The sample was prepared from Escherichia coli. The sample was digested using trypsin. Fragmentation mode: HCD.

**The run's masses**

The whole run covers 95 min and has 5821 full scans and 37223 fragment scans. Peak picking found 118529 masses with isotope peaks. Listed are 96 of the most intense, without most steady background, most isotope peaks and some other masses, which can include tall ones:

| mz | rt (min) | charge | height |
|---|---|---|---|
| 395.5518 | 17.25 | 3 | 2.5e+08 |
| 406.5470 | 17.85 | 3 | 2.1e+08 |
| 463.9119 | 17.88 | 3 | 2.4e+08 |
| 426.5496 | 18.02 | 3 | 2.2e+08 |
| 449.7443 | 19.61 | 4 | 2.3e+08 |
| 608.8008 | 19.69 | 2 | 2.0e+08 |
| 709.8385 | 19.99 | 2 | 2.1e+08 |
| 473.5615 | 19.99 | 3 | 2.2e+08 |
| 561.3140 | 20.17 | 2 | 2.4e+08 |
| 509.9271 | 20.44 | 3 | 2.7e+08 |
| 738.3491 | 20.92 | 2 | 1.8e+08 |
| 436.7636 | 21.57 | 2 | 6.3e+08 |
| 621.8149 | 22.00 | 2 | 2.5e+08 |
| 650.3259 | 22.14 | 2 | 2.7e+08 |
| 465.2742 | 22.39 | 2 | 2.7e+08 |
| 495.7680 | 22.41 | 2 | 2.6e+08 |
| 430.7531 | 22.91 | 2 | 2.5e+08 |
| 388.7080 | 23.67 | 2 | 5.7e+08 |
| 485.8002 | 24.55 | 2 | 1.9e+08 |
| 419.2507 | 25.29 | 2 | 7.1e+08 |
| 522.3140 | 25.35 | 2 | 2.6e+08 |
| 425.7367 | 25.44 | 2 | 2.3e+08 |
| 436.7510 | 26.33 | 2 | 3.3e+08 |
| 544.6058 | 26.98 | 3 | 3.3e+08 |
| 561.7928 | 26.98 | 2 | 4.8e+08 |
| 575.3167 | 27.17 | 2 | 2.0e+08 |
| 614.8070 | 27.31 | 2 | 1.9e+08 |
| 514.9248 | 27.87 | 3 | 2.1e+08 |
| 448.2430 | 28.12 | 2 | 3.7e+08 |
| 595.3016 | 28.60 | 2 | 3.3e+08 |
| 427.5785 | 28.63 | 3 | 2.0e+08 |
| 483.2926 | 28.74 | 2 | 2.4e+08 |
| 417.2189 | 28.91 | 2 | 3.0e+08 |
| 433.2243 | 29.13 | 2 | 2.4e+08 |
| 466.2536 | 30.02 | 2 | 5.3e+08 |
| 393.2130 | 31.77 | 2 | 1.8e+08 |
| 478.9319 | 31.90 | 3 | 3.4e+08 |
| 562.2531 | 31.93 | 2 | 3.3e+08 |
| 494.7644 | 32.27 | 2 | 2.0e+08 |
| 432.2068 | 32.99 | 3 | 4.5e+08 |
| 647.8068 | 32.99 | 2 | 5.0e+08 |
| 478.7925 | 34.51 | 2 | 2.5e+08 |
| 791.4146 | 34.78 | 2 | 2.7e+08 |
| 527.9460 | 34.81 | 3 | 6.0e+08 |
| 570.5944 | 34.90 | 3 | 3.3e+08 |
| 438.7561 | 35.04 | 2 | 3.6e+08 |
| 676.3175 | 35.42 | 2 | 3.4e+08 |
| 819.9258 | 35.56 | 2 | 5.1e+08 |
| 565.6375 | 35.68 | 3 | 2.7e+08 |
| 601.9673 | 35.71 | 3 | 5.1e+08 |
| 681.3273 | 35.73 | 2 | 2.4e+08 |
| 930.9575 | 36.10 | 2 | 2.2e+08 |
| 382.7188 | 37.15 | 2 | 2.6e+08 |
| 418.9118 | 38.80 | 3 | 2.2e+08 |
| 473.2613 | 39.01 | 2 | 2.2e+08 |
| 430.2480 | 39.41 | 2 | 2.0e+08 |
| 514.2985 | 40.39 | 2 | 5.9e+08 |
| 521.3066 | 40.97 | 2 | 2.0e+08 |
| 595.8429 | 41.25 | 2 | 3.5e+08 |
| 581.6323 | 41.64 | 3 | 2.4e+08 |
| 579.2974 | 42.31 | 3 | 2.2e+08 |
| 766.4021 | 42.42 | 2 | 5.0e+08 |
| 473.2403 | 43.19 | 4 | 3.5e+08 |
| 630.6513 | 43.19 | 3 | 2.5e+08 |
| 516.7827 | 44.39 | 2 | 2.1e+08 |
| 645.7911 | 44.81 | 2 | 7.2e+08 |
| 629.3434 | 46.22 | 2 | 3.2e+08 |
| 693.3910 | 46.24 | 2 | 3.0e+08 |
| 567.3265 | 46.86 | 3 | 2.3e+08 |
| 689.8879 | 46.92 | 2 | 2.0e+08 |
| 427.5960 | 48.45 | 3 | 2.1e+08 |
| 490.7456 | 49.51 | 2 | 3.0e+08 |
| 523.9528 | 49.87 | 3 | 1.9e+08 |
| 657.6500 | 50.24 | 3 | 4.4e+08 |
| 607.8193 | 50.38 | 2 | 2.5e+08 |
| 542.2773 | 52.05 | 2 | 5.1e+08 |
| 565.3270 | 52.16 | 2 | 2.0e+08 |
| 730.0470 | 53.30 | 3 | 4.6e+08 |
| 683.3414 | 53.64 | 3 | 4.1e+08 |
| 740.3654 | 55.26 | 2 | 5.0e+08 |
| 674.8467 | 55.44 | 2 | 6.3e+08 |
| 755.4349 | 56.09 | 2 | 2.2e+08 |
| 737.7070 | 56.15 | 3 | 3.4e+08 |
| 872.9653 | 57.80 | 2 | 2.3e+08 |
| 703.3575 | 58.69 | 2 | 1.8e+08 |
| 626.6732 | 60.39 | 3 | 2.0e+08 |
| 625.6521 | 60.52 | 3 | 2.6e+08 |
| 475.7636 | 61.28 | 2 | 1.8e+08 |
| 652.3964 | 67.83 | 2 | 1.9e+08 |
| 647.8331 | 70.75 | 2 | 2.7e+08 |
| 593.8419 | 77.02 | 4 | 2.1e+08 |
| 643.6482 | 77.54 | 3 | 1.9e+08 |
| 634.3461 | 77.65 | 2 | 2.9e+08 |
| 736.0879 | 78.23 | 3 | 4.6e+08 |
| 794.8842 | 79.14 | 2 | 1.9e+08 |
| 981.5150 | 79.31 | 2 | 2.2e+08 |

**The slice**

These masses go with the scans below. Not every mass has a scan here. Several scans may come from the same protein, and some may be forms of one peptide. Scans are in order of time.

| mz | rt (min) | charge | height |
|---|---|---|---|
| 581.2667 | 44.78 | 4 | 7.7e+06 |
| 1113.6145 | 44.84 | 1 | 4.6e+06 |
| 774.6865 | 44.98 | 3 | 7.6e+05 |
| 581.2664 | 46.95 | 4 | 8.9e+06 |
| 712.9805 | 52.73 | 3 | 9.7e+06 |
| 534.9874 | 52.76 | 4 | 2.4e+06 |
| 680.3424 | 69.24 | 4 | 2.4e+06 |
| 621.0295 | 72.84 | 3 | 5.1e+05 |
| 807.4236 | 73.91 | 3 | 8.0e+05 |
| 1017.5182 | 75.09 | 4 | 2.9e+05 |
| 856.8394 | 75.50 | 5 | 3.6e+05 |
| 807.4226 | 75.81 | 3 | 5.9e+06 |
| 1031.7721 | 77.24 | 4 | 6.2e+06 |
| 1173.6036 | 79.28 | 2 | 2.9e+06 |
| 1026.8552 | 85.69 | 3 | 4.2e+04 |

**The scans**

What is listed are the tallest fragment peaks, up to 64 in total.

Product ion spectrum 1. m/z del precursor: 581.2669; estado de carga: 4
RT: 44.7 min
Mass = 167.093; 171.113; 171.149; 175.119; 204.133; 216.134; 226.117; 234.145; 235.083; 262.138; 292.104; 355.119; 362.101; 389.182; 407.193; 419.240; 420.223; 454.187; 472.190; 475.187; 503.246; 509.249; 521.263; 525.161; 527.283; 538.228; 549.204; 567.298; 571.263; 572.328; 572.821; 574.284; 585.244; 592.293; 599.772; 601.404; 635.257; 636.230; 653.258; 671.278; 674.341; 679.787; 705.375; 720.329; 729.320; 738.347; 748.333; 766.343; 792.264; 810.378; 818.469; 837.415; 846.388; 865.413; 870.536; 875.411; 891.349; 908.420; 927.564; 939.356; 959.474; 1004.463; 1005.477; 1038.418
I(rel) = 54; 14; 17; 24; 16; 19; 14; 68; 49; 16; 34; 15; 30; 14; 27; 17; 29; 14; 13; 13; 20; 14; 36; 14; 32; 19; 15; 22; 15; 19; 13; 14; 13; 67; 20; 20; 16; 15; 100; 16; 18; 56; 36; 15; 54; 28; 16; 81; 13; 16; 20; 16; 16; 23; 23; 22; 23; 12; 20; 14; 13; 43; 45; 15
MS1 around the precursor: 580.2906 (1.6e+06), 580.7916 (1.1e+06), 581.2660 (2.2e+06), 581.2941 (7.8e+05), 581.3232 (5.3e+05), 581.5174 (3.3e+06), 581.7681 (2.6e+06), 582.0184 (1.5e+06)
Peptide candidates:
* KYDMDLVVC[+57.0215]GHH[+57.0215]QDFWSK	probable
Source protein: Universal stress protein A (uspA, P0AED2)
Ions assigned: y2 (234.145); y3 (420.223); y4 (567.298); y6 (810.378); y7 (1004.463); y8(2+) (571.263); y9(2+) (599.772); y10(2+) (679.787); y11(2+) (729.320); b3 (407.193); b4 (538.228); b5 (653.258); b6 (766.343); b7 (865.413); y2-H2O (216.134); y10-NH3(2+) (671.278); b3-H2O (389.182); b5-NH3 (636.230); b6-H2O (748.333); a6 (738.347); a7 (837.415); int C[+57.0215]GH (355.119); int DMD (362.101); int VC[+57.0215]GH (454.187); int DMDL (475.187); int YDMD (525.161); int H[+57.0215]QDF (585.244)

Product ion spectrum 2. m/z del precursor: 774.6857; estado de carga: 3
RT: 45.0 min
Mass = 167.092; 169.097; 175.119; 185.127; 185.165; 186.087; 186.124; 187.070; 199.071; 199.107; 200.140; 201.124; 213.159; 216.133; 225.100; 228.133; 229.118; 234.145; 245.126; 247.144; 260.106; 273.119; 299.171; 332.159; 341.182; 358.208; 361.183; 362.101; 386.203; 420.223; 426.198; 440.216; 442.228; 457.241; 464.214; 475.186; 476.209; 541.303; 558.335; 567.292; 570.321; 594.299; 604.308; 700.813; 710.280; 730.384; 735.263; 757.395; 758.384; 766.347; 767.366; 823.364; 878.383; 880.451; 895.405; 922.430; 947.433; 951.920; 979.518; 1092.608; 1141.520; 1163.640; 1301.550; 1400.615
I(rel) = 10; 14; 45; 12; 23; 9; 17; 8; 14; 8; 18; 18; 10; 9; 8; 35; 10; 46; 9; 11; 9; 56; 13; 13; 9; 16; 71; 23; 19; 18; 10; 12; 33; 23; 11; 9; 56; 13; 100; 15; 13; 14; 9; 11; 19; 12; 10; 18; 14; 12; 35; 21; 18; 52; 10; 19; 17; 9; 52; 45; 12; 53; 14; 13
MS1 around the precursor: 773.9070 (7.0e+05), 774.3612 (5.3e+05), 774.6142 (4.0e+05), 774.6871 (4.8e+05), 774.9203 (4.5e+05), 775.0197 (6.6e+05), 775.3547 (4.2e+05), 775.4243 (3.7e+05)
Same neutral mass as scan 1, in a different charge state and at about the same time. A modification may sit on another residue here, which would move the fragments between the two sites. Shared peaks include that scan's y2, y3 and y4.
Peptide candidates:
* [+57.0215]-KYDMDLVVC[+57.0215]GHHQDFWSK	favoured
* K[+57.0215]YDMDLVVC[+57.0215]GHHQDFWSK	outside chance
The fragments leave the site open.
Source protein: Universal stress protein A (uspA, P0AED2)
Ions assigned (best match): y2 (234.145); y3 (420.223); y4 (567.292); y7 (947.433); y9 (1141.520); y10 (1301.550); y11 (1400.615); y11(2+) (700.813); b1 (186.124); b3 (464.214); b5 (710.280); b6 (823.364); b7 (922.430); b14(2+) (878.383); b15(2+) (951.920); y2-H2O (216.133); b2-NH3 (332.159); int DMD (362.101); int DMDL (475.186)

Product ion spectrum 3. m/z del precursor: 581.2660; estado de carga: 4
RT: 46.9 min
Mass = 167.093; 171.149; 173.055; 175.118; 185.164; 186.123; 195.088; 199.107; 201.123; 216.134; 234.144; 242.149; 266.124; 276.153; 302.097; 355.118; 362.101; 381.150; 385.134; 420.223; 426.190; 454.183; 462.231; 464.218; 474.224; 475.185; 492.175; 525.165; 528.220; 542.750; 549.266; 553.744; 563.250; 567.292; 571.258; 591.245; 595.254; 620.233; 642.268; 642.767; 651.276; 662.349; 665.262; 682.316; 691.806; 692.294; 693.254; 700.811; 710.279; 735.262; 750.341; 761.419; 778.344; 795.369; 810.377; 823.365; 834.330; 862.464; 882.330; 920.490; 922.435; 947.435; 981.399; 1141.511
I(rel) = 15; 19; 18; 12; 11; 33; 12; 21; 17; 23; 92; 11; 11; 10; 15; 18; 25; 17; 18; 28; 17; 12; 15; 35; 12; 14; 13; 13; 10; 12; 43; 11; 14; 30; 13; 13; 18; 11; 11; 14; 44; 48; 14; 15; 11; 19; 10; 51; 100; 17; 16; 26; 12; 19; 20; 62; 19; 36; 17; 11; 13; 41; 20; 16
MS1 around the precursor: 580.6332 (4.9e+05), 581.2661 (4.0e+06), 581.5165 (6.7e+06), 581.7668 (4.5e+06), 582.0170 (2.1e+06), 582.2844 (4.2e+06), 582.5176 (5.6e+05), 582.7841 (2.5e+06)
The same precursor as scan 1, but 2 min later. A modification may sit on another residue here, which would move the fragments between the two sites. Shared peaks include scan 1's y2, y3, y4 and y6.
Peptide candidates:
* [+57.0215]-KYDMDLVVC[+57.0215]GHHQDFWSK	uncertain
* K[+57.0215]YDMDLVVC[+57.0215]GHHQDFWSK	outside chance
The fragments leave the site open.
Source protein: Universal stress protein A (uspA, P0AED2)
Ions assigned (best match): y2 (234.144); y3 (420.223); y4 (567.292); y5 (682.316); y6 (810.377); y7 (947.435); y7(2+) (474.224); y8(2+) (542.750); y9 (1141.511); y9(2+) (571.258); y10(2+) (651.276); y11(2+) (700.811); y12(2+) (750.341); b1 (186.123); b3 (464.218); b4 (595.254); b5 (710.279); b6 (823.365); b7 (922.435); y2-H2O (216.134); y10-H2O(2+) (642.268); y10-NH3(2+) (642.767); y11-H2O(2+) (691.806); y11-NH3(2+) (692.294); b5-NH3 (693.254); a6 (795.369); int GH-CO (167.093); int GH (195.088); int HQ (266.124); int C[+57.0215]GH (355.118); int DMD (362.101); int HQD (381.150); int VC[+57.0215]GH (454.183); int DMDL (475.185); int C[+57.0215]GHH (492.175); int YDMD (525.165); int HQDF (528.220)

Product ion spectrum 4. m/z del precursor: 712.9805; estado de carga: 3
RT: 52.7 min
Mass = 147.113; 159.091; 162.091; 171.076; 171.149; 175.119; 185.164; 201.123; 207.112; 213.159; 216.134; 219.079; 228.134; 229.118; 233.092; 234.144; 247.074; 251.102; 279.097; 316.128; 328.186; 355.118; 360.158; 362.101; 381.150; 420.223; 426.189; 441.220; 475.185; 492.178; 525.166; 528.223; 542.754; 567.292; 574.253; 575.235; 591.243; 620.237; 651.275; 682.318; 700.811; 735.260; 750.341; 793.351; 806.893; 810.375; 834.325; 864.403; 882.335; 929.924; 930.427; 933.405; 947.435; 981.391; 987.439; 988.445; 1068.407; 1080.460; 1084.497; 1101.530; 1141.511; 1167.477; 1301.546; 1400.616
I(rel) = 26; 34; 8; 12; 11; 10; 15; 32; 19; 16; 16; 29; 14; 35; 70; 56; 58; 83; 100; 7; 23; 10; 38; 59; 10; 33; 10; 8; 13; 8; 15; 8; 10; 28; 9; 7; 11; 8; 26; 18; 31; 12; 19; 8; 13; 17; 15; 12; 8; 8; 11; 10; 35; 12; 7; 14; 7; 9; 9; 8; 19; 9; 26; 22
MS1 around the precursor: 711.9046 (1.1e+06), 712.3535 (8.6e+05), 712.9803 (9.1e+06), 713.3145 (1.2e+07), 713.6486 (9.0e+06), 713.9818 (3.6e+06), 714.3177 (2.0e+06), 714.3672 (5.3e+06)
Relative to scan 1, this peptide measures about 185.12 Da lighter. Recurring here: that scan's y2, y3, y4 and y6.
Peptide candidates:
* YDMDLVVC[+57.0215]GHHQDFWSK	secure
Source protein: Universal stress protein A (uspA, P0AED2)
Ions assigned: y1 (147.113); y2 (234.144); y3 (420.223); y4 (567.292); y5 (682.318); y6 (810.375); y7 (947.435); y8 (1084.497); y8(2+) (542.754); y9 (1141.511); y10 (1301.546); y10(2+) (651.275); y11 (1400.616); y11(2+) (700.811); y12(2+) (750.341); y13(2+) (806.893); y14(2+) (864.403); y15(2+) (929.924); y16(2+) (987.439); b2 (279.097); b4 (525.166); y2-H2O (216.134); y6-NH3 (793.351); b5-H2O (620.237); a2 (251.102); int LV-CO (185.164); int DL-CO (201.123); int LV (213.159); int DM-CO (219.079); int DL (229.118); int DM (247.074); int DLV (328.186); int C[+57.0215]GH (355.118); int MDL (360.158); int DMD (362.101); int HQD (381.150); int DMDL (475.185); int C[+57.0215]GHH (492.178); int HQDF (528.223); imm W (159.091); y15(2+) M+1 (930.427)

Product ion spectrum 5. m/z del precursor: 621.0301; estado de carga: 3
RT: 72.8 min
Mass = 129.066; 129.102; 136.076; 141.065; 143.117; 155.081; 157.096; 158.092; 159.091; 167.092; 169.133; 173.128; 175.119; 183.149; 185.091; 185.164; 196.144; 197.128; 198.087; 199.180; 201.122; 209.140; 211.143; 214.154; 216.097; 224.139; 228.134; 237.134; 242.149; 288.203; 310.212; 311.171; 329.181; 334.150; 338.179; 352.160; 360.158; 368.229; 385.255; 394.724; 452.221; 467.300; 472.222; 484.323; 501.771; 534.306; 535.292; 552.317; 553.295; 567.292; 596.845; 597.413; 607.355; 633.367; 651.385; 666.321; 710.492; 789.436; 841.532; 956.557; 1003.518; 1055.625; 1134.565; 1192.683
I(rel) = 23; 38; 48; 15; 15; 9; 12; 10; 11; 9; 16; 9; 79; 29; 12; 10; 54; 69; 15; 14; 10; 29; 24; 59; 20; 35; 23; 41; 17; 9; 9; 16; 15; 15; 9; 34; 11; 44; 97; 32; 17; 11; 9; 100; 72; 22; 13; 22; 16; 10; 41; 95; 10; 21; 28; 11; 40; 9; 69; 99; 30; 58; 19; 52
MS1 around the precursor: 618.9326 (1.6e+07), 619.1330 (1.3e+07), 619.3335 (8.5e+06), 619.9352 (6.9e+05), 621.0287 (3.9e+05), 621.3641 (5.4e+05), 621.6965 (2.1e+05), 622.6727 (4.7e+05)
Peptide candidates:
* QLINTVHVDMLIVPLR	secure
Source protein: Universal stress protein A (uspA, P0AED2)
Ions assigned: y1 (175.119); y2 (288.203); y3 (385.255); y4 (484.323); y5 (597.413); y6 (710.492); y7 (841.532); y8 (956.557); y9 (1055.625); y10 (1192.683); y10(2+) (596.845); b2 (242.149); y1-NH3 (158.092); y3-NH3 (368.229); y4-NH3 (467.300); b2-H2O (224.139); b5-H2O (552.317); b5-NH3 (553.295); b6-H2O (651.385); b7-H2O(2+) (394.724); b9-NH3 (1003.518); b9-H2O(2+) (501.771); b10-NH3 (1134.565); b10-H2O(2+) (567.292); a2 (214.154); int VP-CO (169.133); int TV-CO (173.128); int PL-CO (183.149); int VP (197.128); int NT-H2O (198.087); int TV (201.122); int VH-CO (209.140); int PL (211.143); int NT (216.097); int IN (228.134); int VH (237.134); int IVP (310.212); int INT-H2O (311.171); int INT (329.181); int TVH (338.179); int HVD (352.160); int DML (360.158); int NTVH (452.221)

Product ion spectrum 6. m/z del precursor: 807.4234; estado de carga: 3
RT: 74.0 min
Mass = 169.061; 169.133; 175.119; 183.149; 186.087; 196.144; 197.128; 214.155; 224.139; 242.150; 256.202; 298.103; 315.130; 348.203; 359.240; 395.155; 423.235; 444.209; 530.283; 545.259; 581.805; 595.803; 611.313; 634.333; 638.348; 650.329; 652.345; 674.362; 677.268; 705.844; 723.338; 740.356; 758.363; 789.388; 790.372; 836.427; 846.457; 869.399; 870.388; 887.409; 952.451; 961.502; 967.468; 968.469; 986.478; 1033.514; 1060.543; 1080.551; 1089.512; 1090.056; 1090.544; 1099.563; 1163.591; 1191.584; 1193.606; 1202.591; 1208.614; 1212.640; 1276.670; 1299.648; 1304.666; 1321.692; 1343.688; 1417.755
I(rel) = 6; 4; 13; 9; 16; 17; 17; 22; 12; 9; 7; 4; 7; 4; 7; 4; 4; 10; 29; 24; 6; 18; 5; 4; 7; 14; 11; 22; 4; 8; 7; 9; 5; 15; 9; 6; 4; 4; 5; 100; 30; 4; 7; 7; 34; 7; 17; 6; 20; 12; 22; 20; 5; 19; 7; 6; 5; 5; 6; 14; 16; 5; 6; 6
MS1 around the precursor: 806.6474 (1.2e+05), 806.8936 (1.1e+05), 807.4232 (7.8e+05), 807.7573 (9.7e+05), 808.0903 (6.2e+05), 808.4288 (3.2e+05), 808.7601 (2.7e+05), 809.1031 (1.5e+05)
Peptide candidates:
* QLINTVH[+57.0215]VDMLIVPLRDEEE	favoured
Source protein: Universal stress protein A (uspA, P0AED2), if the peptide is right
Ions assigned: y5 (677.268); y7 (887.409); y7(2+) (444.209); y8 (986.478); y9 (1099.563); y10 (1212.640); y11 (1343.688); y17(2+) (1033.514); y18(2+) (1090.056); b2 (242.150); b10 (1208.614); b11 (1321.692); y7-H2O (869.399); y7-NH3 (870.388); y8-H2O (968.469); b2-H2O (224.139); b7-H2O(2+) (423.235); b9-NH3 (1060.543); b9-H2O(2+) (530.283); b10-NH3 (1191.584); b10-H2O(2+) (595.803); b11-NH3 (1304.666); b11-H2O(2+) (652.345); b12-NH3 (1417.755); a2 (214.155); int VP-CO (169.133); int VP (197.128); int PLRDE (611.313); int PLRDEE (740.356)

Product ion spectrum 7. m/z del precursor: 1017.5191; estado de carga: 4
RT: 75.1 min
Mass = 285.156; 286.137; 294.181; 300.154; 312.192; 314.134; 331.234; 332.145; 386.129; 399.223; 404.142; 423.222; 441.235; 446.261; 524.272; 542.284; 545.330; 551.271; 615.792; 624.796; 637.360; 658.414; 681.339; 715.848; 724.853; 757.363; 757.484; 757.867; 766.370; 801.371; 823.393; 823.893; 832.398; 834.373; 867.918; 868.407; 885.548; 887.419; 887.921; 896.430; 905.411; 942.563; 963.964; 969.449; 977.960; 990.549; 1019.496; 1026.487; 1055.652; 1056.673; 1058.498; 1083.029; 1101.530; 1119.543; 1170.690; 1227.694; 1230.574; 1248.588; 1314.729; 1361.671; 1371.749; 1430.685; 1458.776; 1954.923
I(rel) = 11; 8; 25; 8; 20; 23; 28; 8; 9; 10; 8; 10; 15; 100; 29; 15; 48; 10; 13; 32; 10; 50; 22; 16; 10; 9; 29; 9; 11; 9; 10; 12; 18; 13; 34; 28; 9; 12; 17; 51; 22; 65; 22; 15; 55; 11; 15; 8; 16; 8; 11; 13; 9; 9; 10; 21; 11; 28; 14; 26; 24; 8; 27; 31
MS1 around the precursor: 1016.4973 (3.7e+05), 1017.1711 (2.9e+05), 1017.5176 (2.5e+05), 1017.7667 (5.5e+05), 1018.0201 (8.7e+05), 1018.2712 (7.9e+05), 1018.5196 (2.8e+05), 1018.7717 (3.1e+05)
Peptide candidates:
* ISEETHHALTELSTNAGYPITETLSGSGDLGQVLVDAIK	secure
Source protein: Universal stress protein A (uspA, P0AED2)
Ions assigned: y3 (331.234); y4 (446.261); y5 (545.330); y6 (658.414); y7 (757.484); y8 (885.548); y9 (942.563); y10 (1055.652); y12 (1227.694); y13 (1314.729); y14 (1371.749); y15 (1458.776); b7 (834.373); b8 (905.411); b10 (1119.543); b11 (1248.588); b11(2+) (624.796); b12 (1361.671); b12(2+) (681.339); b13(2+) (724.853); b15(2+) (832.398); b16(2+) (867.918); b17(2+) (896.430); b18 (1954.923); b18(2+) (977.960); b19(2+) (1026.487); b20(2+) (1083.029); b10-H2O (1101.530); b10-H2O(2+) (551.271); b11-H2O (1230.574); b11-H2O(2+) (615.792); b13-H2O (1430.685); b13-H2O(2+) (715.848); b14-H2O(2+) (766.370); b15-H2O(2+) (823.393); b15-NH3(2+) (823.893); b17-H2O(2+) (887.419); b17-NH3(2+) (887.921); b18-NH3(2+) (969.449); int GQV (285.156); int GDL (286.137); int PIT-H2O (294.181); int DAI (300.154); int PIT (312.192); int TET-H2O (314.134); int TET (332.145); int LVDA (399.223); int PITE (441.235); int PITET (542.284)

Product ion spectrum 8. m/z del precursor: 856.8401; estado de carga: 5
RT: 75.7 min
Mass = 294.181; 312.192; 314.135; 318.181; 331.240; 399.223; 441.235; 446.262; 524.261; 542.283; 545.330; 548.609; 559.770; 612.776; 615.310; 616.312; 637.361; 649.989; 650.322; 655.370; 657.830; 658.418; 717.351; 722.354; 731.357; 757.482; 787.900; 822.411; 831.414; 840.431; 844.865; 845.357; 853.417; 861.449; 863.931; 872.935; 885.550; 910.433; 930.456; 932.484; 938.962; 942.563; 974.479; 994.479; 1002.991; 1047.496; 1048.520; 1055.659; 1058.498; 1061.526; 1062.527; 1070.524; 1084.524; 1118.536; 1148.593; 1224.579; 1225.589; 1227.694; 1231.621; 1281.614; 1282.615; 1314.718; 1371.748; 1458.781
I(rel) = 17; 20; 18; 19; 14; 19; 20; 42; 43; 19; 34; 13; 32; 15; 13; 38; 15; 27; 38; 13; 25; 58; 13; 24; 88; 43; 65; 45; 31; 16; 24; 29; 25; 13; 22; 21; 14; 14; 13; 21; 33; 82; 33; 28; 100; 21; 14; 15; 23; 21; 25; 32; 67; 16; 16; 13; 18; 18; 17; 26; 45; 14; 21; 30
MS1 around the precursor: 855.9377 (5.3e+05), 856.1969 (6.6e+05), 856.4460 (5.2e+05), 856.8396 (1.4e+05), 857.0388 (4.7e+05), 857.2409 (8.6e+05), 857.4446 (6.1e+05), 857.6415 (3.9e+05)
Peptide candidates:
* RISEETHH[+57.0215]ALTELSTNAGYPITETLSGSGDLGQVLVDAIK	uncertain
* RISEETH[+57.0215]HALTELSTNAGYPITETLSGSGDLGQVLVDAIK	outside chance
The fragments leave the site open.
Source protein: Universal stress protein A (uspA, P0AED2), if the peptide is right
Ions assigned (best match): y4 (446.262); y5 (545.330); y6 (658.418); y7 (757.482); y9 (942.563); y12 (1227.694); y13 (1314.718); y14 (1371.748); y15 (1458.781); b5 (615.310); b7 (853.417); b8 (1047.496); b9 (1118.536); b9(2+) (559.770); b10 (1231.621); b10(2+) (616.312); b12(2+) (731.357); b13(2+) (787.900); b14(2+) (831.414); b16(2+) (938.962); b17(2+) (974.479); b17(3+) (649.989); b18(2+) (1002.991); b19(2+) (1084.524); b11-H2O(2+) (657.830); b12-H2O(2+) (722.354); b14-H2O(2+) (822.411); b15-H2O(2+) (872.935); b16-NH3(2+) (930.456); b18-NH3(2+) (994.479); int PIT-H2O (294.181); int PIT (312.192); int LVDA (399.223); int PITE (441.235); int PITET (542.283); int PITETL (655.370); b17(3+) M+1 (650.322)

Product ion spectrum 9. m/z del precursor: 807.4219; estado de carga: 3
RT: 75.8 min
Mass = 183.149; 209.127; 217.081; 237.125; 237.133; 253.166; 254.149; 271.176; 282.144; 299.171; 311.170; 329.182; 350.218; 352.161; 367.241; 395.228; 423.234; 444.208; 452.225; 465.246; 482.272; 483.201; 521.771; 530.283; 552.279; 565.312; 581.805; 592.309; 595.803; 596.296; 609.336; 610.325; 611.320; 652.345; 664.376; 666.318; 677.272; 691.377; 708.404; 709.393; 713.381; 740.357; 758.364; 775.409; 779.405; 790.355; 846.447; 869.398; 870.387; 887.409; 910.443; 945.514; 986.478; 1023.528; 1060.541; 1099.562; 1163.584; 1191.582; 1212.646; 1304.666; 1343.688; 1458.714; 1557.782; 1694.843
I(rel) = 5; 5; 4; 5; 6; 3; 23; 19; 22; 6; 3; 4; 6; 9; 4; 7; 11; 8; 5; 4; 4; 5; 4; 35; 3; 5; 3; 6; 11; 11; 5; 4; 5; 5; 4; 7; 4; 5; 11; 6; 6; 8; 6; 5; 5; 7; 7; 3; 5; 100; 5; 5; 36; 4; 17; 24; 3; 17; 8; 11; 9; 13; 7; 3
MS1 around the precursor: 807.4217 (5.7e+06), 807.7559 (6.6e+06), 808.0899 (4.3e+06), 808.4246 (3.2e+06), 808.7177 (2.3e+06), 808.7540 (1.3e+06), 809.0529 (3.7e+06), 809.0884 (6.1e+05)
Peptide candidates:
* [+57.0215]-QLINTVHVDMLIVPLRDEEE	outside chance
Source protein: Universal stress protein A (uspA, P0AED2), if the peptide is right
Ions assigned: y5 (677.272); y6 (790.355); y7 (887.409); y7(2+) (444.208); y8 (986.478); y9 (1099.562); y10 (1212.646); y11 (1343.688); y12 (1458.714); y13 (1557.782); y14 (1694.843); b2 (299.171); y7-H2O (869.398); y7-NH3 (870.387); b2-NH3 (282.144); b3-NH3 (395.228); b5-H2O (609.336); b5-NH3 (610.325); b6-H2O (708.404); b6-NH3 (709.393); b7-NH3 (846.447); b7-H2O(2+) (423.234); b8-NH3 (945.514); b9-NH3 (1060.541); b9-H2O(2+) (530.283); b10-NH3 (1191.582); b10-H2O(2+) (595.803); b10-NH3(2+) (596.296); b11-NH3 (1304.666); b11-H2O(2+) (652.345); a2 (271.176); int VH (237.133); int INT-H2O (311.170); int INT (329.182); int HVD (352.161); int NTVH (452.225); int PLRD (482.272); int HVDM (483.201); int PLRDEE (740.357)

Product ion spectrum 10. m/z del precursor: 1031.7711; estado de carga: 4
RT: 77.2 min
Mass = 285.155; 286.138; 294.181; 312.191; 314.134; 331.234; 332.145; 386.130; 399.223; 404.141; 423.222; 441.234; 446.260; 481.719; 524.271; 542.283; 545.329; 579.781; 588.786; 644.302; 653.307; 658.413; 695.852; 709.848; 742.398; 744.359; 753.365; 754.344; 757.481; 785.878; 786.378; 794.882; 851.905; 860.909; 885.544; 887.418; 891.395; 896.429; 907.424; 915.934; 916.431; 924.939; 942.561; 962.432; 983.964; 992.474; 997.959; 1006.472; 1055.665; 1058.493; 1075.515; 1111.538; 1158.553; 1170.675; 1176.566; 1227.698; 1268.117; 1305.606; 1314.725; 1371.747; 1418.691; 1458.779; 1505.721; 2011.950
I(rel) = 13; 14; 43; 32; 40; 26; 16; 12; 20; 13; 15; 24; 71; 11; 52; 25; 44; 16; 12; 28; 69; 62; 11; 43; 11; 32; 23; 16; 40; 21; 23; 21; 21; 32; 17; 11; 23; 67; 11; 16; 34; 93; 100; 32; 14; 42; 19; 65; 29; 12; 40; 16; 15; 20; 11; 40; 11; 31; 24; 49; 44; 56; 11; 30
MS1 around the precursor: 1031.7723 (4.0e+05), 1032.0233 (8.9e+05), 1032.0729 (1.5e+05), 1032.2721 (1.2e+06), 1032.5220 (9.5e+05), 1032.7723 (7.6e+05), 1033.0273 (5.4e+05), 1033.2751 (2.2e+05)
Peptide candidates:
* ISEETH[+57.0215]HALTELSTNAGYPITETLSGSGDLGQVLVDAIK	outside chance
* [+57.0215]-ISEETHHALTELSTNAGYPITETLSGSGDLGQVLVDAIK	outside chance
* ISEETHH[+57.0215]ALTELSTNAGYPITETLSGSGDLGQVLVDAIK	outside chance
The fragments leave the site open.
Source protein: Universal stress protein A (uspA, P0AED2), if the peptide is right
Ions assigned (best match): y3 (331.234); y4 (446.260); y5 (545.329); y6 (658.413); y7 (757.481); y8 (885.544); y9 (942.561); y11 (1170.675); y12 (1227.698); y13 (1314.725); y14 (1371.747); y15 (1458.779); b6 (754.344); b7 (891.395); b8 (962.432); b8(2+) (481.719); b9 (1075.515); b10 (1176.566); b10(2+) (588.786); b11 (1305.606); b11(2+) (653.307); b12 (1418.691); b12(2+) (709.848); b13 (1505.721); b13(2+) (753.365); b15(2+) (860.909); b16(2+) (896.429); b17(2+) (924.939); b18 (2011.950); b18(2+) (1006.472); b20(2+) (1111.538); b10-H2O (1158.553); b10-H2O(2+) (579.781); b11-H2O(2+) (644.302); b13-H2O(2+) (744.359); b14-H2O(2+) (794.882); b15-H2O(2+) (851.905); b16-H2O(2+) (887.418); b17-H2O(2+) (915.934); b17-NH3(2+) (916.431); b18-NH3(2+) (997.959); int GQV (285.155); int GDL (286.138); int PIT-H2O (294.181); int PIT (312.191); int H[+57.0215]H (332.145); int LVDA (399.223); int PITE (441.234); int PITET (542.283)

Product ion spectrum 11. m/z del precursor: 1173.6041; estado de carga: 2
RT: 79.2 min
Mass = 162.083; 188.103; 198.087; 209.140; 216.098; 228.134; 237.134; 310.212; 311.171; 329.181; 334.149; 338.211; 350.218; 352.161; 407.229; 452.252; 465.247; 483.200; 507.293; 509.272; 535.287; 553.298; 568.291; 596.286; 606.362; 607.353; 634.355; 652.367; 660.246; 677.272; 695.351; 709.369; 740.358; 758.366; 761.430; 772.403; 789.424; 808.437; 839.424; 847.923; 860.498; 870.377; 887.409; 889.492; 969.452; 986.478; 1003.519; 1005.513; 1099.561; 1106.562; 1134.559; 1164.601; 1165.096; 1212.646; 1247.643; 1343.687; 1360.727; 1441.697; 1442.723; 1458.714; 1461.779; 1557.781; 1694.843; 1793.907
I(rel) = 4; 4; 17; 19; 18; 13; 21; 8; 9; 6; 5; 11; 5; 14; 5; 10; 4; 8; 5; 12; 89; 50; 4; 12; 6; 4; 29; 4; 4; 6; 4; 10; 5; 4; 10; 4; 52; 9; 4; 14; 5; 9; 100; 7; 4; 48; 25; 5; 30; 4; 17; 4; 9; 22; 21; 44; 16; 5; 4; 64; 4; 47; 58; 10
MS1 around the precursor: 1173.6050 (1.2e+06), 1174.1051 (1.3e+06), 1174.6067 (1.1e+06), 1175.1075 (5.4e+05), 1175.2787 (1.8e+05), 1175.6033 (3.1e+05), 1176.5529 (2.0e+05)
Peptide candidates:
* [-17.0265]-QLINTVHVDMLIVPLRDEEE	secure
Source protein: Universal stress protein A (uspA, P0AED2)
Ions assigned: y5 (677.272); y7 (887.409); y8 (986.478); y9 (1099.561); y10 (1212.646); y11 (1343.687); y12 (1458.714); y13 (1557.781); y14 (1694.843); y14(2+) (847.923); y15 (1793.907); b3 (338.211); b4 (452.252); b5 (553.298); b6 (652.367); b7 (789.424); b9 (1003.519); b10 (1134.559); b11 (1247.643); b12 (1360.727); y5-NH3 (660.246); y7-NH3 (870.377); y8-NH3 (969.452); y12-NH3 (1441.697); b5-H2O (535.287); b6-H2O (634.355); b7-NH3 (772.403); a3 (310.212); a7 (761.430); a10 (1106.562); precursor-H2O(2+) (1164.601); precursor-NH3(2+) (1165.096); int NT-CO (188.103); int NT-H2O (198.087); int VH-CO (209.140); int NT (216.098); int IN (228.134); int VH (237.134); int INT-H2O (311.171); int INT (329.181); int HVD (352.161); int HVDM (483.200); int PLRDEE (740.358)

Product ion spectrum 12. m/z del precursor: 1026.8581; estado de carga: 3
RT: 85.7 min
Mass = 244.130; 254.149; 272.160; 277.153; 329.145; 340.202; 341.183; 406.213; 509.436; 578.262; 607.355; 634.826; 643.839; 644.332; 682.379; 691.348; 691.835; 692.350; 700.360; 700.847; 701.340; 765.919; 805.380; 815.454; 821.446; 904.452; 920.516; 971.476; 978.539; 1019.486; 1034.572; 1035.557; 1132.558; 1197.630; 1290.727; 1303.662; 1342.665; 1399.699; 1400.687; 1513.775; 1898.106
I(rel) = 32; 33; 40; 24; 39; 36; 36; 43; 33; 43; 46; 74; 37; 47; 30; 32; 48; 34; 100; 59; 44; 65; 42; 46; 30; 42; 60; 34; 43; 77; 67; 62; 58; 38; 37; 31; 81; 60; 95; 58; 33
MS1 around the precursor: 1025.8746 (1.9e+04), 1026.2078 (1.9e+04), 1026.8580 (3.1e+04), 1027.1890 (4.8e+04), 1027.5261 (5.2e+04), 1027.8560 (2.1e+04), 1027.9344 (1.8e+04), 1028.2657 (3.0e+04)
Peptide candidates:
* [+57.0215]-VSLIHVDVNYSDLYTGLIDVNLGDMQK	uncertain
* VSLIH[+57.0215]VDVNYSDLYTGLIDVNLGDMQK	outside chance
The fragments leave the site open.
Source protein: Universal stress protein A (uspA, P0AED2), if the peptide is right
Ions assigned (best match): y3 (406.213); y5 (578.262); y6 (691.348); y7 (805.380); y8 (904.452); y9 (1019.486); y10 (1132.558); b2 (244.130); b5 (607.355); b7 (821.446); b8 (920.516); b9 (1034.572); b10 (1197.630); b12 (1399.699); b12-NH3(2+) (691.835); int TGL-H2O (254.149); int TGL (272.160); int DVN (329.145)

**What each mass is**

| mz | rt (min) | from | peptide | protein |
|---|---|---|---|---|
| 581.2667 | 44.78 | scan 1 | KYDMDLVVC[+57.0215]GHH[+57.0215]QDFWSK | uspA |
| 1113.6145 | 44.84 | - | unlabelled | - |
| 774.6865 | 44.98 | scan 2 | [+57.0215]-KYDMDLVVC[+57.0215]GHHQDFWSK (site uncertain) | uspA |
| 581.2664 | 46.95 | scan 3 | [+57.0215]-KYDMDLVVC[+57.0215]GHHQDFWSK (site uncertain) | uspA |
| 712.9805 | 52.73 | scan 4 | YDMDLVVC[+57.0215]GHHQDFWSK | uspA |
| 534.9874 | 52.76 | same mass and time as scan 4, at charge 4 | YDMDLVVC[+57.0215]GHHQDFWSK | uspA |
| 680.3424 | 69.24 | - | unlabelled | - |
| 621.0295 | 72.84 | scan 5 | QLINTVHVDMLIVPLR | uspA |
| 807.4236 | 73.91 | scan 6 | QLINTVH[+57.0215]VDMLIVPLRDEEE (uncertain) | uspA, if the peptide is right |
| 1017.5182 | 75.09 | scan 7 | ISEETHHALTELSTNAGYPITETLSGSGDLGQVLVDAIK | uspA |
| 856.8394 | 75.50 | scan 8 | RISEETHH[+57.0215]ALTELSTNAGYPITETLSGSGDLGQVLVDAIK (only a guess) | uspA, if the peptide is right |
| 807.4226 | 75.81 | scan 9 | [+57.0215]-QLINTVHVDMLIVPLRDEEE (only a guess) | uspA, if the peptide is right |
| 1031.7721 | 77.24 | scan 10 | ISEETH[+57.0215]HALTELSTNAGYPITETLSGSGDLGQVLVDAIK (only a guess) | uspA, if the peptide is right |
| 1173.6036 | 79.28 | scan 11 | [-17.0265]-QLINTVHVDMLIVPLRDEEE | uspA |
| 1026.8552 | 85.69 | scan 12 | [+57.0215]-VSLIHVDVNYSDLYTGLIDVNLGDMQK (uncertain) | uspA, if the peptide is right |

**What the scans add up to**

- Scans 1, 2, 3, 4, 5, 7 and 11: 5 peptides of Universal stress protein A (uspA, P0AED2). These scans cover residues 62-118 and 125-144 of its 144 residues. Scans 6, 8, 9, 10 and 12 may belong here too.